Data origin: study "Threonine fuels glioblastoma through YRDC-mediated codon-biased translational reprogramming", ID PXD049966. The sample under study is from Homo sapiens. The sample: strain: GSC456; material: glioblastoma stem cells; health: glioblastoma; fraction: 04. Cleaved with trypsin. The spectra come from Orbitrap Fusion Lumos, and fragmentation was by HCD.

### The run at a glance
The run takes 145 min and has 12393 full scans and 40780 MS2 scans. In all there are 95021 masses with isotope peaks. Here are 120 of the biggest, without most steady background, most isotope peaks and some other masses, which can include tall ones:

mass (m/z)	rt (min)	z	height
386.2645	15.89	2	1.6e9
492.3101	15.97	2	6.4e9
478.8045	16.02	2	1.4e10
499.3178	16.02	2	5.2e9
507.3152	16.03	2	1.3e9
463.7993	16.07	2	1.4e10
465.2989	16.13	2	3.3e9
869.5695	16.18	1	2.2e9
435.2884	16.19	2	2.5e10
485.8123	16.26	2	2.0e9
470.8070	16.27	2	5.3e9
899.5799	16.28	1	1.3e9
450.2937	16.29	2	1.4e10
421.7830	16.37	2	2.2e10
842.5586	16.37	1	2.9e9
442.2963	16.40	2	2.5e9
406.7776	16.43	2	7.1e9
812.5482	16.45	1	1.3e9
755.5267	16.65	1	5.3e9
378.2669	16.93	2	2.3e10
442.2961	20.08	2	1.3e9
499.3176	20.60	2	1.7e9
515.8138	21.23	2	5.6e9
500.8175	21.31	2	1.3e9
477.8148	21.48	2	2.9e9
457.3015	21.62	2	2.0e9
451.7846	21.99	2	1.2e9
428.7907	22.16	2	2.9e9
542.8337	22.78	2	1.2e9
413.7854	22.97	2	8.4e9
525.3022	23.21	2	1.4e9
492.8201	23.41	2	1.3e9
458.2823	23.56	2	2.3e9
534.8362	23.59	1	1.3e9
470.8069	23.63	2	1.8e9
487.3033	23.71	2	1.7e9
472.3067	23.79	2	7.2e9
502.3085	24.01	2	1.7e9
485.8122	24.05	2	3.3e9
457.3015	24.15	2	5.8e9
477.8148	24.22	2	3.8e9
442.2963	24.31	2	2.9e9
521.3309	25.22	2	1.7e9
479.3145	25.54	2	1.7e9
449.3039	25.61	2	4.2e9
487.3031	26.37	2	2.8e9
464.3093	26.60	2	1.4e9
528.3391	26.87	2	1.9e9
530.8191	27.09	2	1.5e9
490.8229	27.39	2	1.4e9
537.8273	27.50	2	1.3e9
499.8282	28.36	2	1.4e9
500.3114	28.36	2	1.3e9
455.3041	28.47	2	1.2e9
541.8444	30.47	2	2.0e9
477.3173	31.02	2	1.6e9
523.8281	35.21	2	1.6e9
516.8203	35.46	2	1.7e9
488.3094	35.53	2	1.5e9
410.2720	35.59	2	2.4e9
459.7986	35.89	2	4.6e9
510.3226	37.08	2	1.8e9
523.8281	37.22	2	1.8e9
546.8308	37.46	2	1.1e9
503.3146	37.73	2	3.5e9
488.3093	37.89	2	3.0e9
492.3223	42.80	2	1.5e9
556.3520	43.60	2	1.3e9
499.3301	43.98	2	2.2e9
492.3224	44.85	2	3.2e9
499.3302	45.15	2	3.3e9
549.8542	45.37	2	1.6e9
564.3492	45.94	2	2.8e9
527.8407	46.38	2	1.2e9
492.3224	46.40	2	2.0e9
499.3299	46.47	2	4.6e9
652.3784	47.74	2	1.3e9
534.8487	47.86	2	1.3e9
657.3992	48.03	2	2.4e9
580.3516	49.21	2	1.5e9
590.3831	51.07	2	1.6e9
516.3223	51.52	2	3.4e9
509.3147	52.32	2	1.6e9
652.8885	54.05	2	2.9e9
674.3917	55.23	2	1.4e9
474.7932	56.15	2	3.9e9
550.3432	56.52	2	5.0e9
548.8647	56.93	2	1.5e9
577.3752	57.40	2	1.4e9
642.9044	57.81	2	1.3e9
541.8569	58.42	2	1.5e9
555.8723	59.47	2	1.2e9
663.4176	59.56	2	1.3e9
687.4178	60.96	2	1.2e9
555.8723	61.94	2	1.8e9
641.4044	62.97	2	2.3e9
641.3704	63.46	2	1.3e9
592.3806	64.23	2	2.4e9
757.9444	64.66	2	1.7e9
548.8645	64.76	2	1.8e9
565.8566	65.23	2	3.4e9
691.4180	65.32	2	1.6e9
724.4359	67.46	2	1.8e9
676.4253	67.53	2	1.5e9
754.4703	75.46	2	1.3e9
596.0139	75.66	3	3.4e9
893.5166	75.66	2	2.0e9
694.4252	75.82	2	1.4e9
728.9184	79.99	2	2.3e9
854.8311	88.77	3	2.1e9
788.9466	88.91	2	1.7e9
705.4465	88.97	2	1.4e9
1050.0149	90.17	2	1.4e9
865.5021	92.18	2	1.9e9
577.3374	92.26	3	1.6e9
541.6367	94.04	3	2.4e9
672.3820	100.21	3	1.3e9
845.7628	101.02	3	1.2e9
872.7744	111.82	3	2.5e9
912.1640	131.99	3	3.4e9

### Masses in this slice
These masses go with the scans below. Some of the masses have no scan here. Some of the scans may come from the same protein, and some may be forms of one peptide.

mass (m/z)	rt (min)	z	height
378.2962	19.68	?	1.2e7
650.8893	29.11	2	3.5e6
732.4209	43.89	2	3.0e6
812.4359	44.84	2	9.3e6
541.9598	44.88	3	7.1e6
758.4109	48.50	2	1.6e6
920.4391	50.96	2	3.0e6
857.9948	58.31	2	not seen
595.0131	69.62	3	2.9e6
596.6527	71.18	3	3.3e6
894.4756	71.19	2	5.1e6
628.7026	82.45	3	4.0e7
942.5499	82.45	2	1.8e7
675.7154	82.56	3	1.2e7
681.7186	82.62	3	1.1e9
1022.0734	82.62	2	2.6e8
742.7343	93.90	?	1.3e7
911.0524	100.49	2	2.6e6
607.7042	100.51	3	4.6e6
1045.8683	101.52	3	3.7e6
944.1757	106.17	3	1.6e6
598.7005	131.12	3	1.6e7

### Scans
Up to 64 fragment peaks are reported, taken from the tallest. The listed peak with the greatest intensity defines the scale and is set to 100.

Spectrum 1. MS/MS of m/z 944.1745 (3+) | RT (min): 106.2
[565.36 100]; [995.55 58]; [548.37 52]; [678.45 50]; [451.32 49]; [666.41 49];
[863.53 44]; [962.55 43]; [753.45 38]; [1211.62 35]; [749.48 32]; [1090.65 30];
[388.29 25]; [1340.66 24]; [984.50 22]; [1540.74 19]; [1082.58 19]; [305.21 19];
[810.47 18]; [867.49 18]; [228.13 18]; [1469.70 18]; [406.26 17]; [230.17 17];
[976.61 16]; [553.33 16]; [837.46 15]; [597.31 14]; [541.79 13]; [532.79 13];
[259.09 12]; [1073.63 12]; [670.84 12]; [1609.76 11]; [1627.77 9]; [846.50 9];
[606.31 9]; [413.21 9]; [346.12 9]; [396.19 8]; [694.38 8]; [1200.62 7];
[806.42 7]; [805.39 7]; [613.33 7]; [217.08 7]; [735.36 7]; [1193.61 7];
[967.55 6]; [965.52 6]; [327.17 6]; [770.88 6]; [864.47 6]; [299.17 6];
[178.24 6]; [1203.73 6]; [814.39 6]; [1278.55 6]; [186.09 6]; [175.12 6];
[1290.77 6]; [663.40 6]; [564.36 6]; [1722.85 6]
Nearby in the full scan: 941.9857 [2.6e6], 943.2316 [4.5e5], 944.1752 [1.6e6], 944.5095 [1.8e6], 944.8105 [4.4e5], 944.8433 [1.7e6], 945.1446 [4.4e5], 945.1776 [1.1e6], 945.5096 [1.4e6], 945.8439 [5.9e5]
Putative IDs:
1. (+304.21)-TFLSGGQSEEEASINLNAINK(+304.21) (99%)
Source protein: Fructose-bisphosphate aldolase A (ALDOA, P04075)
Fragment ions:
[565.36 100] "y2"; [995.55 58] "b7"; [548.37 52] "n/a"; [678.45 50] "y3"; [451.32 49] "y1"; [666.41 49] "b3";
[863.53 44] "y5"; [962.55 43] "n/a"; [753.45 38] "b4"; [1211.62 35] "b9"; [749.48 32] "y4"; [1090.65 30] "y7";
[388.29 25] "n/a"; [1340.66 24] "b10"; [984.50 22] "n/a"; [1540.74 19] "b12"; [1082.58 19] "b8"; [305.21 19] "whole tag";
[810.47 18] "b5"; [867.49 18] "b6"; [228.13 18] "int IN"; [1469.70 18] "b11"; [406.26 17] "b1"; [230.17 17] "n/a";
[976.61 16] "y6"; [553.33 16] "b2"; [837.46 15] "n/a"; [597.31 14] "n/a"; [541.79 13] "n/a"; [532.79 13] "n/a";
[259.09 12] "int EE"; [1073.63 12] "y7-NH3"; [670.84 12] "n/a"; [1609.76 11] "b13-H2O"; [1627.77 9] "b13"; [846.50 9] "y5-NH3";
[606.31 9] "n/a"; [413.21 9] "int NLNA"; [346.12 9] "int SEE"; [396.19 8] "n/a"; [694.38 8] "n/a"; [1200.62 7] "n/a";
[806.42 7] "n/a"; [805.39 7] "n/a"; [613.33 7] "n/a"; [217.08 7] "int SE"; [735.36 7] "n/a"; [1193.61 7] "b9-H2O";
[967.55 6] "a7"; [965.52 6] "n/a"; [327.17 6] "n/a"; [770.88 6] "n/a"; [864.47 6] "n/a"; [299.17 6] "int LNA";
[178.24 6] "n/a"; [1203.73 6] "y8"; [814.39 6] "n/a"; [1278.55 6] "n/a"; [186.09 6] "int GQ"; [175.12 6] "n/a";
[1290.77 6] "y9"; [663.40 6] "n/a"; [564.36 6] "n/a"; [1722.85 6] "b14-H2O"

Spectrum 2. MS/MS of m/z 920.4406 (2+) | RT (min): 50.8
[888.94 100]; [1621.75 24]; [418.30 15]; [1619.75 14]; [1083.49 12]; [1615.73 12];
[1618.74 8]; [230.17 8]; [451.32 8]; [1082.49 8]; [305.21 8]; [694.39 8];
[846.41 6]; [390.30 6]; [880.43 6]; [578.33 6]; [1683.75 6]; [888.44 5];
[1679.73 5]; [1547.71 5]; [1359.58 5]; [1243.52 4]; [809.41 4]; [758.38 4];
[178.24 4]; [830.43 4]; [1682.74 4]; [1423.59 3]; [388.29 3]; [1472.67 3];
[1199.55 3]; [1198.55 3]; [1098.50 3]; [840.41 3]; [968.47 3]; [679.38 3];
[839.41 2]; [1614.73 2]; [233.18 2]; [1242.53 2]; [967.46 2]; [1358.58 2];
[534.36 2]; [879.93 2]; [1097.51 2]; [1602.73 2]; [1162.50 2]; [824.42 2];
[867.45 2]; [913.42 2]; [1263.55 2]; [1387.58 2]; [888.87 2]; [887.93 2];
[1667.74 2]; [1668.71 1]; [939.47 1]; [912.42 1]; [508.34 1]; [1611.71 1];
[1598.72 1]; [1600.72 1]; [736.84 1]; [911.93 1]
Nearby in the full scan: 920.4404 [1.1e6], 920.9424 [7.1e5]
Putative IDs:
1. (+304.21)-LC(+57.02)TC(+57.02)QDC(+57.02)M(+15.99)K(+304.21) (99%)
Source protein: Putative E3 ubiquitin-protein ligase UBR7 (UBR7, Q8N806)
Fragment ions:
[888.94 100] "n/a"; [1621.75 24] "n/a"; [418.30 15] "b1"; [1619.75 14] "n/a"; [1083.49 12] "n/a"; [1615.73 12] "n/a";
[1618.74 8] "n/a"; [230.17 8] "n/a"; [451.32 8] "y1"; [1082.49 8] "b6"; [305.21 8] "whole tag"; [694.39 8] "y3-CH4SO";
[846.41 6] "n/a"; [390.30 6] "a1"; [880.43 6] "n/a"; [578.33 6] "b2"; [1683.75 6] "n/a"; [888.44 5] "parent-CH4SO²⁺";
[1679.73 5] "n/a"; [1547.71 5] "n/a"; [1359.58 5] "n/a"; [1243.52 4] "n/a"; [809.41 4] "y4-CH4SO"; [758.38 4] "y3";
[178.24 4] "n/a"; [830.43 4] "n/a"; [1682.74 4] "n/a"; [1423.59 3] "n/a"; [388.29 3] "n/a"; [1472.67 3] "n/a";
[1199.55 3] "y7-CH4SO+i"; [1198.55 3] "y7-CH4SO"; [1098.50 3] "n/a"; [840.41 3] "n/a"; [968.47 3] "n/a"; [679.38 3] "b3";
[839.41 2] "b4"; [1614.73 2] "n/a"; [233.18 2] "n/a"; [1242.53 2] "b7"; [967.46 2] "b5"; [1358.58 2] "y8-CH4SO";
[534.36 2] "y2-CH4SO"; [879.93 2] "n/a"; [1097.51 2] "y6-CH4SO"; [1602.73 2] "n/a"; [1162.50 2] "n/a"; [824.42 2] "n/a";
[867.45 2] "n/a"; [913.42 2] "n/a"; [1263.55 2] "n/a"; [1387.58 2] "n/a"; [888.87 2] "n/a"; [887.93 2] "n/a";
[1667.74 2] "n/a"; [1668.71 1] "n/a"; [939.47 1] "a5"; [912.42 1] "n/a"; [508.34 1] "n/a"; [1611.71 1] "n/a";
[1598.72 1] "n/a"; [1600.72 1] "n/a"; [736.84 1] "n/a"; [911.93 1] "n/a"

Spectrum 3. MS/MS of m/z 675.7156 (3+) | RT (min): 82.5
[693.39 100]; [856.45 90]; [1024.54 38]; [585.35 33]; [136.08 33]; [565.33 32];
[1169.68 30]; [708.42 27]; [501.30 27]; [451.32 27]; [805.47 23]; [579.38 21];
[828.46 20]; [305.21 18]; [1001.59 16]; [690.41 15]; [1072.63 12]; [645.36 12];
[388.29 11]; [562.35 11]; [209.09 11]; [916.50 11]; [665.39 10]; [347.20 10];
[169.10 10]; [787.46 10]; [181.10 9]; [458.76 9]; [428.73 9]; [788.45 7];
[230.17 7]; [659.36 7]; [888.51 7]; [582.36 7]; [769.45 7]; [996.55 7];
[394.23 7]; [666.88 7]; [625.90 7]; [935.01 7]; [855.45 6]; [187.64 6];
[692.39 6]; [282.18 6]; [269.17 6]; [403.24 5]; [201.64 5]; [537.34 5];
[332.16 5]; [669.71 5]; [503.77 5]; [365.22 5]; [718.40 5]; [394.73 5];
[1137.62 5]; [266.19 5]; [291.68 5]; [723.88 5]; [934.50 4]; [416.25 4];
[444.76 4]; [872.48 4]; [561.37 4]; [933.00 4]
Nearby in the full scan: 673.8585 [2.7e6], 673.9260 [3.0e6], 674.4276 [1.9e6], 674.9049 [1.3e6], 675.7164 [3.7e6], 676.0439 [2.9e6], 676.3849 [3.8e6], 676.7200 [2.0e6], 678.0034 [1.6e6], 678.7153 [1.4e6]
Putative IDs:
1. (+304.21)-PYQYPALT(-18.01)PEQK(+304.21) (90%)
Source protein: Fructose-bisphosphate aldolase A (ALDOA, P04075)
Fragment ions:
[693.39 100] "b3"; [856.45 90] "b4"; [1024.54 38] "b6"; [585.35 33] "y8²⁺"; [136.08 33] "imm Y"; [565.33 32] "b2";
[1169.68 30] "y8"; [708.42 27] "y3"; [501.30 27] "y6²⁺"; [451.32 27] "y1"; [805.47 23] "y4"; [579.38 21] "y2";
[828.46 20] "a4"; [305.21 18] "whole tag"; [1001.59 16] "y6"; [690.41 15] "y3-H2O"; [1072.63 12] "y7"; [645.36 12] "n/a";
[388.29 11] "n/a"; [562.35 11] "y2-NH3"; [209.09 11] "n/a"; [916.50 11] "n/a"; [665.39 10] "a3"; [347.20 10] "n/a";
[169.10 10] "int PA"; [787.46 10] "y4-H2O"; [181.10 9] "int T(-18.01)P"; [458.76 9] "n/a"; [428.73 9] "n/a"; [788.45 7] "y4-NH3";
[230.17 7] "n/a"; [659.36 7] "n/a"; [888.51 7] "y5"; [582.36 7] "n/a"; [769.45 7] "n/a"; [996.55 7] "a6";
[394.23 7] "y4-H2O²⁺"; [666.88 7] "y9²⁺"; [625.90 7] "n/a"; [935.01 7] "n/a"; [855.45 6] "n/a"; [187.64 6] "n/a";
[692.39 6] "n/a"; [282.18 6] "int PAL"; [269.17 6] "n/a"; [403.24 5] "y4²⁺"; [201.64 5] "n/a"; [537.34 5] "a2";
[332.16 5] "int YPA"; [669.71 5] "parent-H2O³⁺"; [503.77 5] "n/a"; [365.22 5] "int PALT(-18.01)"; [718.40 5] "n/a"; [394.73 5] "y4-NH3²⁺";
[1137.62 5] "b7"; [266.19 5] "n/a"; [291.68 5] "n/a"; [723.88 5] "n/a"; [934.50 4] "n/a"; [416.25 4] "n/a";
[444.76 4] "y5²⁺"; [872.48 4] "n/a"; [561.37 4] "y2-H2O"; [933.00 4] "n/a"

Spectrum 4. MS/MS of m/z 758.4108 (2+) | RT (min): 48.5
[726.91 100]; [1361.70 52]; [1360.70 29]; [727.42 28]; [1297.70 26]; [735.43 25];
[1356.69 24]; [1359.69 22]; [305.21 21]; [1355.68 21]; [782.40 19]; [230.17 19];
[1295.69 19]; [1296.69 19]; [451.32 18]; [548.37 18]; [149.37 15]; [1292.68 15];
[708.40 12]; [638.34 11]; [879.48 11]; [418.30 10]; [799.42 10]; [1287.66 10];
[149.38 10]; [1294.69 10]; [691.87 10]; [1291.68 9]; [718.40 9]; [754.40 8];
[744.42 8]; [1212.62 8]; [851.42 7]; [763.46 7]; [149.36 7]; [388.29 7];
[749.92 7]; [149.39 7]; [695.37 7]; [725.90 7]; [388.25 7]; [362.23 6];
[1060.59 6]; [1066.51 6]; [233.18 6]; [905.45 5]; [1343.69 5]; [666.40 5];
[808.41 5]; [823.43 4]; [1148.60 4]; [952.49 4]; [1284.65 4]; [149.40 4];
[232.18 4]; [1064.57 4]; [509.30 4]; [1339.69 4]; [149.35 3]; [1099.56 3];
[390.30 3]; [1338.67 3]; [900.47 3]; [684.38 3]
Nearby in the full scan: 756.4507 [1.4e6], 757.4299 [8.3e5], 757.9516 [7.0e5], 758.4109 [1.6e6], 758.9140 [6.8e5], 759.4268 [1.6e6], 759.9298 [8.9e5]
Putative IDs:
1. (+304.21)-M(+15.99)LQDC(+57.02)PK(+304.21) (90%)
Source protein: MAP kinase-activated protein kinase 2 (MAPKAPK2, P49137)
Fragment ions:
[726.91 100] "n/a"; [1361.70 52] "n/a"; [1360.70 29] "n/a"; [727.42 28] "n/a"; [1297.70 26] "n/a"; [735.43 25] "n/a";
[1356.69 24] "n/a"; [1359.69 22] "n/a"; [305.21 21] "whole tag"; [1355.68 21] "n/a"; [782.40 19] "n/a"; [230.17 19] "n/a";
[1295.69 19] "n/a"; [1296.69 19] "n/a"; [451.32 18] "y1"; [548.37 18] "y2"; [149.37 15] "n/a"; [1292.68 15] "n/a";
[708.40 12] "y3"; [638.34 11] "n/a"; [879.48 11] "n/a"; [418.30 10] "n/a"; [799.42 10] "n/a"; [1287.66 10] "n/a";
[149.38 10] "n/a"; [1294.69 10] "n/a"; [691.87 10] "n/a"; [1291.68 9] "n/a"; [718.40 9] "n/a"; [754.40 8] "n/a";
[744.42 8] "b4-CH4SO"; [1212.62 8] "n/a"; [851.42 7] "n/a"; [763.46 7] "n/a"; [149.36 7] "n/a"; [388.29 7] "n/a";
[749.92 7] "n/a"; [149.39 7] "n/a"; [695.37 7] "n/a"; [725.90 7] "n/a"; [388.25 7] "n/a"; [362.23 6] "n/a";
[1060.59 6] "n/a"; [1066.51 6] "n/a"; [233.18 6] "n/a"; [905.45 5] "n/a"; [1343.69 5] "n/a"; [666.40 5] "n/a";
[808.41 5] "b4"; [823.43 4] "y4"; [1148.60 4] "n/a"; [952.49 4] "n/a"; [1284.65 4] "n/a"; [149.40 4] "n/a";
[232.18 4] "n/a"; [1064.57 4] "y6"; [509.30 4] "n/a"; [1339.69 4] "n/a"; [149.35 3] "n/a"; [1099.56 3] "n/a";
[390.30 3] "n/a"; [1338.67 3] "n/a"; [900.47 3] "n/a"; [684.38 3] "n/a"

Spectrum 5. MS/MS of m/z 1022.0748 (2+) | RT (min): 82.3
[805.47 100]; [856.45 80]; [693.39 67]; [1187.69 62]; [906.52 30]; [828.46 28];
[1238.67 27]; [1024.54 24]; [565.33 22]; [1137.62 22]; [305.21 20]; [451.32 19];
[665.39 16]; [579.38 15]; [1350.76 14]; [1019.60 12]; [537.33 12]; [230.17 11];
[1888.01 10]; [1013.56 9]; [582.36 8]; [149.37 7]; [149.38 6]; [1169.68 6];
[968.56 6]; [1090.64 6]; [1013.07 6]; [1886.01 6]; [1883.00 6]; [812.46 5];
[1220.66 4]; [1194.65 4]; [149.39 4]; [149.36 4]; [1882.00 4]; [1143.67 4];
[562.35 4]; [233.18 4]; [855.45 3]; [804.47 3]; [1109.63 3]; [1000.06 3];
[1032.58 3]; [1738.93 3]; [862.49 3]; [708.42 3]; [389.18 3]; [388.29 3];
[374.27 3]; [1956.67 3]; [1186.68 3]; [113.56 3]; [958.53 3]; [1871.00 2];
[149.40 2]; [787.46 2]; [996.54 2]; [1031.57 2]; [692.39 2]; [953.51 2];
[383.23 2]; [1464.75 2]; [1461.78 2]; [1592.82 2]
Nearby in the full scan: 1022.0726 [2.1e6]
Against scan 3, the neutral mass is about 18.01 Da heavier. The peaks in common include that scan's b3, b4, b6, b7, y1, y2, y3 and y4. Shifted by that mass: that scan's y5 to 906.52, y6 to 1019.60, y7 to 1090.64, y8 to 1187.69.
Putative IDs:
1. (+304.21)-PYQYPALTPEQK(+304.21) (99%)
Source protein: Fructose-bisphosphate aldolase A (ALDOA, P04075)
Fragment ions:
[805.47 100] "y4"; [856.45 80] "b4"; [693.39 67] "b3"; [1187.69 62] "y8"; [906.52 30] "y5"; [828.46 28] "a4";
[1238.67 27] "b8"; [1024.54 24] "b6"; [565.33 22] "b2"; [1137.62 22] "b7"; [305.21 20] "whole tag"; [451.32 19] "y1";
[665.39 16] "a3"; [579.38 15] "y2"; [1350.76 14] "y9"; [1019.60 12] "y6"; [537.33 12] "a2"; [230.17 11] "n/a";
[1888.01 10] "n/a"; [1013.56 9] "parent-NH3²⁺"; [582.36 8] "n/a"; [149.37 7] "n/a"; [149.38 6] "n/a"; [1169.68 6] "y8-H2O";
[968.56 6] "n/a"; [1090.64 6] "y7"; [1013.07 6] "parent-H2O²⁺"; [1886.01 6] "n/a"; [1883.00 6] "n/a"; [812.46 5] "n/a";
[1220.66 4] "b8-H2O"; [1194.65 4] "n/a"; [149.39 4] "n/a"; [149.36 4] "n/a"; [1882.00 4] "n/a"; [1143.67 4] "n/a";
[562.35 4] "y2-NH3"; [233.18 4] "n/a"; [855.45 3] "n/a"; [804.47 3] "n/a"; [1109.63 3] "a7"; [1000.06 3] "n/a";
[1032.58 3] "n/a"; [1738.93 3] "n/a"; [862.49 3] "n/a"; [708.42 3] "y3"; [389.18 3] "int QYP"; [388.29 3] "n/a";
[374.27 3] "a1"; [1956.67 3] "n/a"; [1186.68 3] "n/a"; [113.56 3] "n/a"; [958.53 3] "n/a"; [1871.00 2] "n/a";
[149.40 2] "n/a"; [787.46 2] "y4-H2O"; [996.54 2] "a6"; [1031.57 2] "n/a"; [692.39 2] "n/a"; [953.51 2] "b5";
[383.23 2] "int PALT"; [1464.75 2] "n/a"; [1461.78 2] "y10-NH3"; [1592.82 2] "b11"

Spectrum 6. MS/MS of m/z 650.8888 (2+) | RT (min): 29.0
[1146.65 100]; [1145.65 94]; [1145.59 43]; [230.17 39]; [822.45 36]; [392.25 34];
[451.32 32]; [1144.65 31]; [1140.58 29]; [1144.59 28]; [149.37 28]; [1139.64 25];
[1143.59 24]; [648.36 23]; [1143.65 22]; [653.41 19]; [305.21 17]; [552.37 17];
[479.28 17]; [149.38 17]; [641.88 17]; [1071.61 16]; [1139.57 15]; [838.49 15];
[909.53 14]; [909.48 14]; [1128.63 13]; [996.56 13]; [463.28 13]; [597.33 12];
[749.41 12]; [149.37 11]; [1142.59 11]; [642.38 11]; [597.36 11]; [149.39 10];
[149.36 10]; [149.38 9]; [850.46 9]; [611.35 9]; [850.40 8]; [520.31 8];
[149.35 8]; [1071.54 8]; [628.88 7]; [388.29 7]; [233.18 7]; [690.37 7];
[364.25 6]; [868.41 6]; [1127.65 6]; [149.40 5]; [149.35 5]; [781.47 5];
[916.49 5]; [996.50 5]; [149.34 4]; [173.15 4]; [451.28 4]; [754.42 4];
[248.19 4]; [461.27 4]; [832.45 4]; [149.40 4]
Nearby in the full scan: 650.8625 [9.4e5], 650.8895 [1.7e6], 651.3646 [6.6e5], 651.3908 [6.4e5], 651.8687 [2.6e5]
Putative IDs:
1. (+304.21)-SAGQTTK(+304.21) (99%)
Source protein: Rap guanine nucleotide exchange factor 6 (RAPGEF6, Q8TEU7)
Fragment ions:
[1146.65 100] "n/a"; [1145.65 94] "n/a"; [1145.59 43] "n/a"; [230.17 39] "n/a"; [822.45 36] "n/a"; [392.25 34] "b1";
[451.32 32] "y1"; [1144.65 31] "n/a"; [1140.58 29] "n/a"; [1144.59 28] "n/a"; [149.37 28] "n/a"; [1139.64 25] "n/a";
[1143.59 24] "n/a"; [648.36 23] "b4"; [1143.65 22] "n/a"; [653.41 19] "y3"; [305.21 17] "whole tag"; [552.37 17] "y2";
[479.28 17] "n/a"; [149.38 17] "n/a"; [641.88 17] "parent-H2O²⁺"; [1071.61 16] "n/a"; [1139.57 15] "n/a"; [838.49 15] "y5";
[909.53 14] "y6"; [909.48 14] "n/a"; [1128.63 13] "n/a"; [996.56 13] "n/a"; [463.28 13] "b2"; [597.33 12] "n/a";
[749.41 12] "b5"; [149.37 11] "n/a"; [1142.59 11] "n/a"; [642.38 11] "parent-NH3²⁺"; [597.36 11] "n/a"; [149.39 10] "n/a";
[149.36 10] "n/a"; [149.38 9] "n/a"; [850.46 9] "b6"; [611.35 9] "n/a"; [850.40 8] "n/a"; [520.31 8] "b3";
[149.35 8] "n/a"; [1071.54 8] "n/a"; [628.88 7] "n/a"; [388.29 7] "n/a"; [233.18 7] "n/a"; [690.37 7] "n/a";
[364.25 6] "a1"; [868.41 6] "n/a"; [1127.65 6] "n/a"; [149.40 5] "n/a"; [149.35 5] "n/a"; [781.47 5] "y4";
[916.49 5] "n/a"; [996.50 5] "n/a"; [149.34 4] "n/a"; [173.15 4] "n/a"; [451.28 4] "n/a"; [754.42 4] "n/a";
[248.19 4] "n/a"; [461.27 4] "n/a"; [832.45 4] "b6-H2O"; [149.40 4] "n/a"

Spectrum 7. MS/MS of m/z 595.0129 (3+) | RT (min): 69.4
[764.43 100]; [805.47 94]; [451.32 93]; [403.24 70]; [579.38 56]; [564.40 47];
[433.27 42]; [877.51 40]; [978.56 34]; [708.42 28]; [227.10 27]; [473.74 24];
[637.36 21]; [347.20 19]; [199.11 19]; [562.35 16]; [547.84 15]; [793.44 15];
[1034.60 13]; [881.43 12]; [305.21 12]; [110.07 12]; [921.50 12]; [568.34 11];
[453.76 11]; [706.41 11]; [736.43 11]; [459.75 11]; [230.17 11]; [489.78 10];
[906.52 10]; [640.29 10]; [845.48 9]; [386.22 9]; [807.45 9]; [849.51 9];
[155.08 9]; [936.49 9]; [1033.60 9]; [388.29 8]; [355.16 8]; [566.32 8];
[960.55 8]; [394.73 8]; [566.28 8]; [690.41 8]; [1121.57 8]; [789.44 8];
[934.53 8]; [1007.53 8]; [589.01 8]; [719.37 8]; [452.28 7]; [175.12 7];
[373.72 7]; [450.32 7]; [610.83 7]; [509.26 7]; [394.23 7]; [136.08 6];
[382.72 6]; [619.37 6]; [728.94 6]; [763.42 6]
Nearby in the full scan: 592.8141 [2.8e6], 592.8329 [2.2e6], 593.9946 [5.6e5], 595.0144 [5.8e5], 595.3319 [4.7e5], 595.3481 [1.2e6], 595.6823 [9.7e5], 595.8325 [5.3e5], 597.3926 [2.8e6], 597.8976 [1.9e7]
Relative to scan 5, this peptide measures about 260.12 Da lighter. The peaks in common include that scan's y1, y2, y3, y4 and y5. Shifted by that mass: that scan's b3 to 433.27 (b1 here), b6 to 764.43 (b4 here), b7 to 877.51 (b5 here), b8 to 978.56 (b6 here).
Putative IDs:
1. (+304.21)-QYPALTPEQK(+304.21) (99%)
Source protein: Fructose-bisphosphate aldolase A (ALDOA, P04075)
Fragment ions:
[764.43 100] "b4"; [805.47 94] "y4"; [451.32 93] "y1"; [403.24 70] "y4²⁺"; [579.38 56] "y2"; [564.40 47] "n/a";
[433.27 42] "b1"; [877.51 40] "b5"; [978.56 34] "b6"; [708.42 28] "y3"; [227.10 27] "int PE"; [473.74 24] "n/a";
[637.36 21] "n/a"; [347.20 19] "n/a"; [199.11 19] "int TP"; [562.35 16] "y2-NH3"; [547.84 15] "n/a"; [793.44 15] "n/a";
[1034.60 13] "n/a"; [881.43 12] "n/a"; [305.21 12] "whole tag"; [110.07 12] "n/a"; [921.50 12] "n/a"; [568.34 11] "a2";
[453.76 11] "y5²⁺"; [706.41 11] "n/a"; [736.43 11] "a4"; [459.75 11] "n/a"; [230.17 11] "n/a"; [489.78 10] "n/a";
[906.52 10] "y5"; [640.29 10] "n/a"; [845.48 9] "n/a"; [386.22 9] "n/a"; [807.45 9] "n/a"; [849.51 9] "a5";
[155.08 9] "n/a"; [936.49 9] "n/a"; [1033.60 9] "n/a"; [388.29 8] "n/a"; [355.16 8] "int PEQ"; [566.32 8] "n/a";
[960.55 8] "b6-H2O"; [394.73 8] "y4-NH3²⁺"; [566.28 8] "n/a"; [690.41 8] "y3-H2O"; [1121.57 8] "n/a"; [789.44 8] "n/a";
[934.53 8] "n/a"; [1007.53 8] "n/a"; [589.01 8] "parent-H2O³⁺"; [719.37 8] "n/a"; [452.28 7] "n/a"; [175.12 7] "n/a";
[373.72 7] "n/a"; [450.32 7] "n/a"; [610.83 7] "n/a"; [509.26 7] "n/a"; [394.23 7] "y4-H2O²⁺"; [136.08 6] "imm Y";
[382.72 6] "n/a"; [619.37 6] "n/a"; [728.94 6] "n/a"; [763.42 6] "n/a"

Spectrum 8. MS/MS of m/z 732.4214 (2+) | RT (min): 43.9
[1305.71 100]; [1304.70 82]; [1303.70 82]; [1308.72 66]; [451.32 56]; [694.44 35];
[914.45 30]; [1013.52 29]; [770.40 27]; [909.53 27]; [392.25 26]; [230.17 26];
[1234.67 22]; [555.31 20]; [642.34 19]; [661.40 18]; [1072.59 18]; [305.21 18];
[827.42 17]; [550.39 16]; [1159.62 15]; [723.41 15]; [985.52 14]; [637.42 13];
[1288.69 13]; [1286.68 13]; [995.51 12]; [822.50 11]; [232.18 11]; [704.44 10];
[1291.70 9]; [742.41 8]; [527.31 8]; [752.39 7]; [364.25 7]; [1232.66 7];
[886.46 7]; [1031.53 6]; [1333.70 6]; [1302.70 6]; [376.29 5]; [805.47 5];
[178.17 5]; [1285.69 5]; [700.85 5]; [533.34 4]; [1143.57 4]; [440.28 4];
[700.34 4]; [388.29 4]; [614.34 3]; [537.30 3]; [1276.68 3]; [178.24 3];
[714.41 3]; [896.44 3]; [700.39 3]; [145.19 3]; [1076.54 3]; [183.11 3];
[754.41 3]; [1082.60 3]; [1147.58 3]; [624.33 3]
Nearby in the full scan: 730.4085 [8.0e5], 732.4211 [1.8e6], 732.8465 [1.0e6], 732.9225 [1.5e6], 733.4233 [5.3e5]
Putative IDs:
1. (+304.21)-SYSQGSVK(+304.21) (99%)
Source protein: Putative E3 ubiquitin-protein ligase UBR7 (UBR7, Q8N806)
Fragment ions:
[1305.71 100] "n/a"; [1304.70 82] "n/a"; [1303.70 82] "n/a"; [1308.72 66] "n/a"; [451.32 56] "y1"; [694.44 35] "y4";
[914.45 30] "b6"; [1013.52 29] "b7"; [770.40 27] "b4"; [909.53 27] "y6"; [392.25 26] "b1"; [230.17 26] "n/a";
[1234.67 22] "n/a"; [555.31 20] "b2"; [642.34 19] "b3"; [661.40 18] "n/a"; [1072.59 18] "y7"; [305.21 18] "whole tag";
[827.42 17] "b5"; [550.39 16] "y2"; [1159.62 15] "n/a"; [723.41 15] "parent-H2O²⁺"; [985.52 14] "a7"; [637.42 13] "y3";
[1288.69 13] "n/a"; [1286.68 13] "n/a"; [995.51 12] "b7-H2O"; [822.50 11] "y5"; [232.18 11] "n/a"; [704.44 10] "n/a";
[1291.70 9] "n/a"; [742.41 8] "a4"; [527.31 8] "a2"; [752.39 7] "b4-H2O"; [364.25 7] "a1"; [1232.66 7] "n/a";
[886.46 7] "a6"; [1031.53 6] "n/a"; [1333.70 6] "n/a"; [1302.70 6] "n/a"; [376.29 5] "n/a"; [805.47 5] "y5-NH3";
[178.17 5] "n/a"; [1285.69 5] "n/a"; [700.85 5] "n/a"; [533.34 4] "n/a"; [1143.57 4] "n/a"; [440.28 4] "n/a";
[700.34 4] "n/a"; [388.29 4] "n/a"; [614.34 3] "a3"; [537.30 3] "b2-H2O"; [1276.68 3] "n/a"; [178.24 3] "n/a";
[714.41 3] "n/a"; [896.44 3] "b6-H2O"; [700.39 3] "n/a"; [145.19 3] "n/a"; [1076.54 3] "n/a"; [183.11 3] "n/a";
[754.41 3] "n/a"; [1082.60 3] "n/a"; [1147.58 3] "n/a"; [624.33 3] "b3-H2O"

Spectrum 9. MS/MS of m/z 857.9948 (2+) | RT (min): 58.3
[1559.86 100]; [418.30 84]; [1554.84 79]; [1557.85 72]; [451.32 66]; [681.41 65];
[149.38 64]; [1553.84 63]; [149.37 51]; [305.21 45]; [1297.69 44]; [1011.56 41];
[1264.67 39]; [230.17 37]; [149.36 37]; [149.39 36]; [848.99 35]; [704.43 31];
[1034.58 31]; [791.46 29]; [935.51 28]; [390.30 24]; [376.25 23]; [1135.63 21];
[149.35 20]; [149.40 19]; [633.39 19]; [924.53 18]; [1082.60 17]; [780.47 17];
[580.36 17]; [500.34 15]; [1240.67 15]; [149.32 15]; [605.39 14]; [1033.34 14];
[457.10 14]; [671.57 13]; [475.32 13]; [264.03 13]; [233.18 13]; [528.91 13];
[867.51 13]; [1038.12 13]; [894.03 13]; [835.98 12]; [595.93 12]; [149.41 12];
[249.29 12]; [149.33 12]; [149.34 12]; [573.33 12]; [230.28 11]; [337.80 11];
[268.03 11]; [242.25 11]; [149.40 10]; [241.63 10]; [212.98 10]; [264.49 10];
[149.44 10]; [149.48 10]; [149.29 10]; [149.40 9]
Putative IDs:
1. (+304.21)-LGGTASGSVTEK(+304.21) (99%)
Source protein: FHF complex subunit HOOK-interacting protein 2B (FHIP2B, Q86V87)
Fragment ions:
[1559.86 100] "n/a"; [418.30 84] "b1"; [1554.84 79] "n/a"; [1557.85 72] "n/a"; [451.32 66] "y1"; [681.41 65] "y3";
[149.38 64] "n/a"; [1553.84 63] "n/a"; [149.37 51] "n/a"; [305.21 45] "whole tag"; [1297.69 44] "y11"; [1011.56 41] "y7";
[1264.67 39] "b11"; [230.17 37] "n/a"; [149.36 37] "n/a"; [149.39 36] "n/a"; [848.99 35] "parent-H2O²⁺"; [704.43 31] "b5";
[1034.58 31] "b9"; [791.46 29] "b6"; [935.51 28] "b8"; [390.30 24] "a1"; [376.25 23] "n/a"; [1135.63 21] "b10";
[149.35 20] "n/a"; [149.40 19] "n/a"; [633.39 19] "b4"; [924.53 18] "y6"; [1082.60 17] "y8"; [780.47 17] "y4";
[580.36 17] "y2"; [500.34 15] "n/a"; [1240.67 15] "y10"; [149.32 15] "n/a"; [605.39 14] "a4"; [1033.34 14] "n/a";
[457.10 14] "n/a"; [671.57 13] "n/a"; [475.32 13] "b2"; [264.03 13] "n/a"; [233.18 13] "n/a"; [528.91 13] "n/a";
[867.51 13] "y5"; [1038.12 13] "n/a"; [894.03 13] "n/a"; [835.98 12] "n/a"; [595.93 12] "n/a"; [149.41 12] "n/a";
[249.29 12] "n/a"; [149.33 12] "n/a"; [149.34 12] "n/a"; [573.33 12] "n/a"; [230.28 11] "n/a"; [337.80 11] "n/a";
[268.03 11] "n/a"; [242.25 11] "n/a"; [149.40 10] "n/a"; [241.63 10] "n/a"; [212.98 10] "n/a"; [264.49 10] "n/a";
[149.44 10] "n/a"; [149.48 10] "n/a"; [149.29 10] "n/a"; [149.40 9] "n/a"

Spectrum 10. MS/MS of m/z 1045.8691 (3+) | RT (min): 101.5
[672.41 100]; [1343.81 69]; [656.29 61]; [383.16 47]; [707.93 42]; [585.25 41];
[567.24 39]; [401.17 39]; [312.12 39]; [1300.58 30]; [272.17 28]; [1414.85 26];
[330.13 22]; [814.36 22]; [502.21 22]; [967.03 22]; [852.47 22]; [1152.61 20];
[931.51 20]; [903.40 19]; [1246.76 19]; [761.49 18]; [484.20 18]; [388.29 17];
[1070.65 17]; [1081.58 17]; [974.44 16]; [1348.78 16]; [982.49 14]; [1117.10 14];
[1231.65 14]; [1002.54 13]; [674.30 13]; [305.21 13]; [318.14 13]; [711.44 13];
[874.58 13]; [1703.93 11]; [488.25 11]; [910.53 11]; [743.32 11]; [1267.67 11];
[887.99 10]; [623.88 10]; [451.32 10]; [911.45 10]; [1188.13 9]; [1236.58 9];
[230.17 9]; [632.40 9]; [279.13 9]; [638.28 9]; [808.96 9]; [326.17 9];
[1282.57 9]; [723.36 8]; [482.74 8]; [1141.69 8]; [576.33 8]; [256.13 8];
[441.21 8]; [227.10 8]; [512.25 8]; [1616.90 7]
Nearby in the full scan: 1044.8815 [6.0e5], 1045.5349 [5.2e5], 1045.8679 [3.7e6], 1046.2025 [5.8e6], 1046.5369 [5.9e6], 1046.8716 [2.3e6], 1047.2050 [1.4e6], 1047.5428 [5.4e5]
Putative IDs:
1. (+42.01)-ADTATTASAAAASAASASSDAPPFQLGK(+304.21)PR (99%)
Source protein: Sideroflexin-5 (SFXN5, Q8TD22)
Fragment ions:
[672.41 100] "y9²⁺"; [1343.81 69] "y9"; [656.29 61] "b7-H2O"; [383.16 47] "b4-H2O"; [707.93 42] "y10²⁺"; [585.25 41] "b6-H2O";
[567.24 39] "n/a"; [401.17 39] "b4"; [312.12 39] "b3-H2O"; [1300.58 30] "n/a"; [272.17 28] "y2"; [1414.85 26] "y10";
[330.13 22] "b3"; [814.36 22] "b9-H2O"; [502.21 22] "b5"; [967.03 22] "y16²⁺"; [852.47 22] "y13²⁺"; [1152.61 20] "y21²⁺";
[931.51 20] "y15²⁺"; [903.40 19] "b10"; [1246.76 19] "y8"; [761.49 18] "y4"; [484.20 18] "b5-H2O"; [388.29 17] "n/a";
[1070.65 17] "n/a"; [1081.58 17] "y19²⁺"; [974.44 16] "b11"; [1348.78 16] "n/a"; [982.49 14] "n/a"; [1117.10 14] "y20²⁺";
[1231.65 14] "y23²⁺"; [1002.54 13] "y17²⁺"; [674.30 13] "b7"; [305.21 13] "whole tag"; [318.14 13] "n/a"; [711.44 13] "n/a";
[874.58 13] "y5"; [1703.93 11] "y13"; [488.25 11] "n/a"; [910.53 11] "n/a"; [743.32 11] "b8-H2O"; [1267.67 11] "n/a";
[887.99 10] "y14²⁺"; [623.88 10] "y8²⁺"; [451.32 10] "n/a"; [911.45 10] "n/a"; [1188.13 9] "y22²⁺"; [1236.58 9] "n/a";
[230.17 9] "n/a"; [632.40 9] "n/a"; [279.13 9] "n/a"; [638.28 9] "n/a"; [808.96 9] "y12²⁺"; [326.17 9] "n/a";
[1282.57 9] "n/a"; [723.36 8] "n/a"; [482.74 8] "n/a"; [1141.69 8] "n/a"; [576.33 8] "n/a"; [256.13 8] "n/a";
[441.21 8] "n/a"; [227.10 8] "n/a"; [512.25 8] "n/a"; [1616.90 7] "y12"

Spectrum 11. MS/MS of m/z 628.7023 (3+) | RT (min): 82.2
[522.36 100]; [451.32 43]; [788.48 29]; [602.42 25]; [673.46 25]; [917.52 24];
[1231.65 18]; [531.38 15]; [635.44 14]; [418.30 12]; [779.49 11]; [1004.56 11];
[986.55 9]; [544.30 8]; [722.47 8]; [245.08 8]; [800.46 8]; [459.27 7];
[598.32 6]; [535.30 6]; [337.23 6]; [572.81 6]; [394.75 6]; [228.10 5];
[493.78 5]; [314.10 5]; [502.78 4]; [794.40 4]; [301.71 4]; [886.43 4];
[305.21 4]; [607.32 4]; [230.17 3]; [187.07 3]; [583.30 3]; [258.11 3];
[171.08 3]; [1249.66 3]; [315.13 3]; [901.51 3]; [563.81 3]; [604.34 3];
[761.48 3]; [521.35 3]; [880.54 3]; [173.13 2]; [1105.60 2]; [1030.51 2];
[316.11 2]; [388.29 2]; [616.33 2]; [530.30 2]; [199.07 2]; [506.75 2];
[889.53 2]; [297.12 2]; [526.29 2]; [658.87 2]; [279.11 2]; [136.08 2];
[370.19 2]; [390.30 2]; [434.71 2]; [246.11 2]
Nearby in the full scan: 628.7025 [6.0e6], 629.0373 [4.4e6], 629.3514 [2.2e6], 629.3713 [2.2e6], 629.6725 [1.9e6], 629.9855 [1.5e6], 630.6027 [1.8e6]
Putative IDs:
1. (+304.21)-ILAADESTGSIAK(+304.21) (99%)
Source protein: Fructose-bisphosphate aldolase A (ALDOA, P04075)
Fragment ions:
[522.36 100] "y2"; [451.32 43] "y1"; [788.48 29] "b5"; [602.42 25] "b3"; [673.46 25] "b4"; [917.52 24] "b6";
[1231.65 18] "b10-H2O"; [531.38 15] "b2"; [635.44 14] "y3"; [418.30 12] "b1"; [779.49 11] "y5"; [1004.56 11] "b7";
[986.55 9] "b7-H2O"; [544.30 8] "n/a"; [722.47 8] "y4"; [245.08 8] "int DE"; [800.46 8] "n/a"; [459.27 7] "n/a";
[598.32 6] "n/a"; [535.30 6] "n/a"; [337.23 6] "n/a"; [572.81 6] "n/a"; [394.75 6] "n/a"; [228.10 5] "int STG-H2O";
[493.78 5] "n/a"; [314.10 5] "n/a"; [502.78 4] "n/a"; [794.40 4] "n/a"; [301.71 4] "n/a"; [886.43 4] "n/a";
[305.21 4] "whole tag"; [607.32 4] "n/a"; [230.17 3] "n/a"; [187.07 3] "int AD"; [583.30 3] "n/a"; [258.11 3] "int AAD";
[171.08 3] "n/a"; [1249.66 3] "b10"; [315.13 3] "n/a"; [901.51 3] "n/a"; [563.81 3] "n/a"; [604.34 3] "n/a";
[761.48 3] "y5-H2O"; [521.35 3] "n/a"; [880.54 3] "y6"; [173.13 2] "n/a"; [1105.60 2] "b8"; [1030.51 2] "n/a";
[316.11 2] "int ADE"; [388.29 2] "n/a"; [616.33 2] "n/a"; [530.30 2] "n/a"; [199.07 2] "n/a"; [506.75 2] "n/a";
[889.53 2] "a6"; [297.12 2] "n/a"; [526.29 2] "n/a"; [658.87 2] "n/a"; [279.11 2] "n/a"; [136.08 2] "n/a";
[370.19 2] "n/a"; [390.30 2] "a1"; [434.71 2] "n/a"; [246.11 2] "int STG"

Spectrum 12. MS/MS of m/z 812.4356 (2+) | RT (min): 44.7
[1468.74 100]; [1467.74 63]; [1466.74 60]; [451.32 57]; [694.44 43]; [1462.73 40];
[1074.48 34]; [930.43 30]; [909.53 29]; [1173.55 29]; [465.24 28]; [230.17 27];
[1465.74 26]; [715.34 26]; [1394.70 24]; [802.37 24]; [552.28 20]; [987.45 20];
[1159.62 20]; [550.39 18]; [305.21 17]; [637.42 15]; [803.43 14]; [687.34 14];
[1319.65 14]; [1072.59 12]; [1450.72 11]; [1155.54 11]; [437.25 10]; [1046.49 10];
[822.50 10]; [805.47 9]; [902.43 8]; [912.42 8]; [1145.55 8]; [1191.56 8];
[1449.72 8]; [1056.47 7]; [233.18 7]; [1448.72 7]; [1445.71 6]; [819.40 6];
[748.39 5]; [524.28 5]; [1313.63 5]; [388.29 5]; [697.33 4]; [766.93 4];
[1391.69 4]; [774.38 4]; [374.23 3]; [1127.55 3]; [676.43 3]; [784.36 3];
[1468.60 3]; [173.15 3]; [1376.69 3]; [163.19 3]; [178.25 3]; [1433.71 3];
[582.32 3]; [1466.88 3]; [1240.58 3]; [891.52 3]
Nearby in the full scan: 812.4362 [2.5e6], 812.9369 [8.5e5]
Compared with scan 8, the neutral mass is about 160.03 Da heavier. Shared peaks include scan 8's y1, y2, y3, y4, y5, y6 and y7. Shifted by that mass: that scan's b1 to 552.28 (b2 here), b2 to 715.34 (b3 here), b3 to 802.37 (b4 here), b4 to 930.43 (b5 here), b5 to 987.45 (b6 here).
Putative IDs:
1. (+304.21)-C(+57.02)SYSQGSVK(+304.21) (99%)
Source protein: Putative E3 ubiquitin-protein ligase UBR7 (UBR7, Q8N806)
Fragment ions:
[1468.74 100] "n/a"; [1467.74 63] "n/a"; [1466.74 60] "n/a"; [451.32 57] "y1"; [694.44 43] "y4"; [1462.73 40] "n/a";
[1074.48 34] "b7"; [930.43 30] "b5"; [909.53 29] "y6"; [1173.55 29] "b8"; [465.24 28] "b1"; [230.17 27] "n/a";
[1465.74 26] "n/a"; [715.34 26] "b3"; [1394.70 24] "n/a"; [802.37 24] "b4"; [552.28 20] "b2"; [987.45 20] "b6";
[1159.62 20] "y8"; [550.39 18] "y2"; [305.21 17] "whole tag"; [637.42 15] "y3"; [803.43 14] "parent-H2O²⁺"; [687.34 14] "a3";
[1319.65 14] "n/a"; [1072.59 12] "y7"; [1450.72 11] "n/a"; [1155.54 11] "b8-H2O"; [437.25 10] "a1"; [1046.49 10] "a7";
[822.50 10] "y5"; [805.47 9] "y5-NH3"; [902.43 8] "a5"; [912.42 8] "b5-H2O"; [1145.55 8] "a8"; [1191.56 8] "n/a";
[1449.72 8] "n/a"; [1056.47 7] "b7-H2O"; [233.18 7] "n/a"; [1448.72 7] "n/a"; [1445.71 6] "n/a"; [819.40 6] "n/a";
[748.39 5] "n/a"; [524.28 5] "a2"; [1313.63 5] "n/a"; [388.29 5] "n/a"; [697.33 4] "b3-H2O"; [766.93 4] "n/a";
[1391.69 4] "n/a"; [774.38 4] "a4"; [374.23 3] "n/a"; [1127.55 3] "n/a"; [676.43 3] "y4-H2O"; [784.36 3] "b4-H2O";
[1468.60 3] "n/a"; [173.15 3] "n/a"; [1376.69 3] "n/a"; [163.19 3] "n/a"; [178.25 3] "n/a"; [1433.71 3] "n/a";
[582.32 3] "n/a"; [1466.88 3] "n/a"; [1240.58 3] "n/a"; [891.52 3] "y6-H2O"

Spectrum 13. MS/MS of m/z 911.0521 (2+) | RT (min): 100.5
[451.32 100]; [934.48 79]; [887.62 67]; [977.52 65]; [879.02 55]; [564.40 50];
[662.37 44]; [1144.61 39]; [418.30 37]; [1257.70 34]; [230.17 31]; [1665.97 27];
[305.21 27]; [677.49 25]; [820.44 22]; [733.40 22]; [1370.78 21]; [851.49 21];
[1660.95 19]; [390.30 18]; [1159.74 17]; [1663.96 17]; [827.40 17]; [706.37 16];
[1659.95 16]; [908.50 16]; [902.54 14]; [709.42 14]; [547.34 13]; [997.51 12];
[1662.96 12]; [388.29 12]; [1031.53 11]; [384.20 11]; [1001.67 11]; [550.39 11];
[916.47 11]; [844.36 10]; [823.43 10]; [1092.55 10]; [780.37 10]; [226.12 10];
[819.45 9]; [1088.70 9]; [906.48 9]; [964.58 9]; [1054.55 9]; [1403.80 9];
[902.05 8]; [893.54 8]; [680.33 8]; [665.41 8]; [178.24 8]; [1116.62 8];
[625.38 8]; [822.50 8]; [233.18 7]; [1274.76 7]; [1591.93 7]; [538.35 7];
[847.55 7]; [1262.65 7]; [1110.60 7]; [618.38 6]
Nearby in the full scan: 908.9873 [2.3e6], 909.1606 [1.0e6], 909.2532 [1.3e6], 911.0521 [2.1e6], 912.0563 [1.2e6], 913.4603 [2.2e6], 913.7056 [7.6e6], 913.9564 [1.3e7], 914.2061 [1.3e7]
Putative IDs:
1. (+304.21)-IEDASNPLLLK(+304.21) (99%)
Source protein: MAP kinase-activated protein kinase 2 (MAPKAPK2, P49137)
Fragment ions:
[451.32 100] "y1"; [934.48 79] "b6"; [887.62 67] "y5"; [977.52 65] "n/a"; [879.02 55] "n/a"; [564.40 50] "y2";
[662.37 44] "b3"; [1144.61 39] "b8"; [418.30 37] "b1"; [1257.70 34] "b9"; [230.17 31] "n/a"; [1665.97 27] "n/a";
[305.21 27] "whole tag"; [677.49 25] "y3"; [820.44 22] "b5"; [733.40 22] "b4"; [1370.78 21] "b10"; [851.49 21] "n/a";
[1660.95 19] "n/a"; [390.30 18] "a1"; [1159.74 17] "y8"; [1663.96 17] "n/a"; [827.40 17] "n/a"; [706.37 16] "n/a";
[1659.95 16] "n/a"; [908.50 16] "n/a"; [902.54 14] "parent-NH3²⁺"; [709.42 14] "n/a"; [547.34 13] "b2"; [997.51 12] "n/a";
[1662.96 12] "n/a"; [388.29 12] "n/a"; [1031.53 11] "b7"; [384.20 11] "n/a"; [1001.67 11] "y6"; [550.39 11] "n/a";
[916.47 11] "b6-H2O"; [844.36 10] "n/a"; [823.43 10] "n/a"; [1092.55 10] "n/a"; [780.37 10] "n/a"; [226.12 10] "n/a";
[819.45 9] "n/a"; [1088.70 9] "y7"; [906.48 9] "a6"; [964.58 9] "n/a"; [1054.55 9] "n/a"; [1403.80 9] "y10";
[902.05 8] "parent-H2O²⁺"; [893.54 8] "n/a"; [680.33 8] "n/a"; [665.41 8] "n/a"; [178.24 8] "n/a"; [1116.62 8] "a8";
[625.38 8] "n/a"; [822.50 8] "n/a"; [233.18 7] "n/a"; [1274.76 7] "y9"; [1591.93 7] "n/a"; [538.35 7] "n/a";
[847.55 7] "n/a"; [1262.65 7] "n/a"; [1110.60 7] "n/a"; [618.38 6] "n/a"

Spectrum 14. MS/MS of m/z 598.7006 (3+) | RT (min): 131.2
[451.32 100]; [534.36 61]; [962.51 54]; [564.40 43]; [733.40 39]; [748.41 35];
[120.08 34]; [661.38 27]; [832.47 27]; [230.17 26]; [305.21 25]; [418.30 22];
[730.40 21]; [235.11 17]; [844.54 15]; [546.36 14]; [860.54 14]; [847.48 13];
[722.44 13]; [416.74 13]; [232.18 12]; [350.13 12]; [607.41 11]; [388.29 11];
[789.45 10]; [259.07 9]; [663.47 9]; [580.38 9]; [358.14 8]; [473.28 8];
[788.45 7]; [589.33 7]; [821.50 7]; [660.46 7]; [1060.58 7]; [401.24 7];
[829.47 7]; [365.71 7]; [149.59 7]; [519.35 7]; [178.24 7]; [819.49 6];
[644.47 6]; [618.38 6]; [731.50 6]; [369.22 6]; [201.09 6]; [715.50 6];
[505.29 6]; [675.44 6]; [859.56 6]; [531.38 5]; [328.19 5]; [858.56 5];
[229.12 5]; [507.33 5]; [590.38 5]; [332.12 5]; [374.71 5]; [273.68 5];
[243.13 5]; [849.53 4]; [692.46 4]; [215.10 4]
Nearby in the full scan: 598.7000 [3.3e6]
Putative IDs: not identified

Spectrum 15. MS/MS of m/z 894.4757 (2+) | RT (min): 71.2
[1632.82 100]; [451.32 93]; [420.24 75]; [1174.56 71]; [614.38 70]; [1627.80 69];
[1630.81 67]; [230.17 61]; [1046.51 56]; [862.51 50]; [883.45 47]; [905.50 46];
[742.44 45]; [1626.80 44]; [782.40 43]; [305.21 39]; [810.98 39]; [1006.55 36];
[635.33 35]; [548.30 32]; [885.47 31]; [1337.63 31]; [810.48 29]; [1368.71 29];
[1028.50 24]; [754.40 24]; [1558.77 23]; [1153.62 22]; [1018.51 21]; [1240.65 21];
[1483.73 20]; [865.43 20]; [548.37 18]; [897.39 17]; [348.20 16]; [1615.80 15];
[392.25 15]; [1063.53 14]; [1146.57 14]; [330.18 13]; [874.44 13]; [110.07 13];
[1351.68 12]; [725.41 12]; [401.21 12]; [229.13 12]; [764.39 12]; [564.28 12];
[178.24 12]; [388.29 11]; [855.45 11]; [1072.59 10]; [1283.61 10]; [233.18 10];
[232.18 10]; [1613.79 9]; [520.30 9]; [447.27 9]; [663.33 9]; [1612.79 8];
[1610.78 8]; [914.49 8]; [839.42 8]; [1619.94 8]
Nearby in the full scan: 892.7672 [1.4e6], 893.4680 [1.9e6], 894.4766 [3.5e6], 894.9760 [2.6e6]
Putative IDs:
1. (+304.21)-DQSFTYQYK(+304.21) (99%)
Source protein: Elongator complex protein 6 (ELP6, Q0PNE2)
Fragment ions:
[1632.82 100] "n/a"; [451.32 93] "y1"; [420.24 75] "b1"; [1174.56 71] "b7"; [614.38 70] "y2"; [1627.80 69] "n/a";
[1630.81 67] "n/a"; [230.17 61] "n/a"; [1046.51 56] "b6"; [862.51 50] "n/a"; [883.45 47] "b5"; [905.50 46] "y4";
[742.44 45] "y3"; [1626.80 44] "n/a"; [782.40 43] "b4"; [305.21 39] "whole tag"; [810.98 39] "n/a"; [1006.55 36] "y5";
[635.33 35] "b3"; [548.30 32] "b2"; [885.47 31] "parent-H2O²⁺"; [1337.63 31] "b8"; [810.48 29] "n/a"; [1368.71 29] "y8";
[1028.50 24] "b6-H2O"; [754.40 24] "a4"; [1558.77 23] "n/a"; [1153.62 22] "y6"; [1018.51 21] "a6"; [1240.65 21] "y7";
[1483.73 20] "n/a"; [865.43 20] "b5-H2O"; [548.37 18] "n/a"; [897.39 17] "n/a"; [348.20 16] "n/a"; [1615.80 15] "n/a";
[392.25 15] "a1"; [1063.53 14] "n/a"; [1146.57 14] "a7"; [330.18 13] "n/a"; [874.44 13] "n/a"; [110.07 13] "n/a";
[1351.68 12] "y8-NH3"; [725.41 12] "y3-NH3"; [401.21 12] "n/a"; [229.13 12] "n/a"; [764.39 12] "b4-H2O"; [564.28 12] "n/a";
[178.24 12] "n/a"; [388.29 11] "n/a"; [855.45 11] "a5"; [1072.59 10] "n/a"; [1283.61 10] "n/a"; [233.18 10] "n/a";
[232.18 10] "n/a"; [1613.79 9] "n/a"; [520.30 9] "a2"; [447.27 9] "n/a"; [663.33 9] "n/a"; [1612.79 8] "n/a";
[1610.78 8] "n/a"; [914.49 8] "n/a"; [839.42 8] "n/a"; [1619.94 8] "n/a"

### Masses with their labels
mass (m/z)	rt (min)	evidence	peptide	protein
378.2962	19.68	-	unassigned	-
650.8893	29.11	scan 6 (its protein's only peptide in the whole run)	(+304.21)-SAGQTTK(+304.21)	RAPGEF6 (rests on one peptide)
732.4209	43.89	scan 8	(+304.21)-SYSQGSVK(+304.21)	UBR7
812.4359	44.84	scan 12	(+304.21)-C(+57.02)SYSQGSVK(+304.21)	UBR7
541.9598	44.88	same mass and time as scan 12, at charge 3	(+304.21)-C(+57.02)SYSQGSVK(+304.21)	UBR7
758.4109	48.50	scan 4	(+304.21)-M(+15.99)LQDC(+57.02)PK(+304.21)	MAPKAPK2
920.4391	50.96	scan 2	(+304.21)-LC(+57.02)TC(+57.02)QDC(+57.02)M(+15.99)K(+304.21)	UBR7
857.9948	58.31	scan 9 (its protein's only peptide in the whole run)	(+304.21)-LGGTASGSVTEK(+304.21)	FHIP2B (rests on one peptide)
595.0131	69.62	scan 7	(+304.21)-QYPALTPEQK(+304.21)	ALDOA
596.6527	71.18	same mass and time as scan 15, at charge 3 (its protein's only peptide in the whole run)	(+304.21)-DQSFTYQYK(+304.21)	ELP6 (rests on one peptide)
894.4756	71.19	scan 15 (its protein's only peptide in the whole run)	(+304.21)-DQSFTYQYK(+304.21)	ELP6 (rests on one peptide)
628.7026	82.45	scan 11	(+304.21)-ILAADESTGSIAK(+304.21)	ALDOA
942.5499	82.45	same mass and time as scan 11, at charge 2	(+304.21)-ILAADESTGSIAK(+304.21)	ALDOA
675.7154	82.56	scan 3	(+304.21)-PYQYPALT(-18.01)PEQK(+304.21)	ALDOA
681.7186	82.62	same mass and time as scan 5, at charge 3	(+304.21)-PYQYPALTPEQK(+304.21)	ALDOA
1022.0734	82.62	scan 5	(+304.21)-PYQYPALTPEQK(+304.21)	ALDOA
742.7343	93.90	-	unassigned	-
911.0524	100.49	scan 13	(+304.21)-IEDASNPLLLK(+304.21)	MAPKAPK2
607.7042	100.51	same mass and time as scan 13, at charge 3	(+304.21)-IEDASNPLLLK(+304.21)	MAPKAPK2
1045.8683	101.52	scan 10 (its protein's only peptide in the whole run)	(+42.01)-ADTATTASAAAASAASASSDAPPFQLGK(+304.21)PR	SFXN5 (rests on one peptide)
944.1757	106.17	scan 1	(+304.21)-TFLSGGQSEEEASINLNAINK(+304.21)	ALDOA
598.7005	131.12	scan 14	unassigned	-

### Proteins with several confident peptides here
- Scans 1, 3, 5, 7 and 11: 4 peptides of Fructose-bisphosphate aldolase A (ALDOA, P04075). These scans cover residues 2-13, 30-42 and 269-289 of its 364 residues.
- Scans 2, 8 and 12: 3 peptides of Putative E3 ubiquitin-protein ligase UBR7 (UBR7, Q8N806). These scans cover residues 46-54 and 313-321 of its 425 residues.
- Scans 4 and 13: 2 peptides of MAP kinase-activated protein kinase 2 (MAPKAPK2, P49137). These scans cover residues 94-100 and 375-385 of its 400 residues.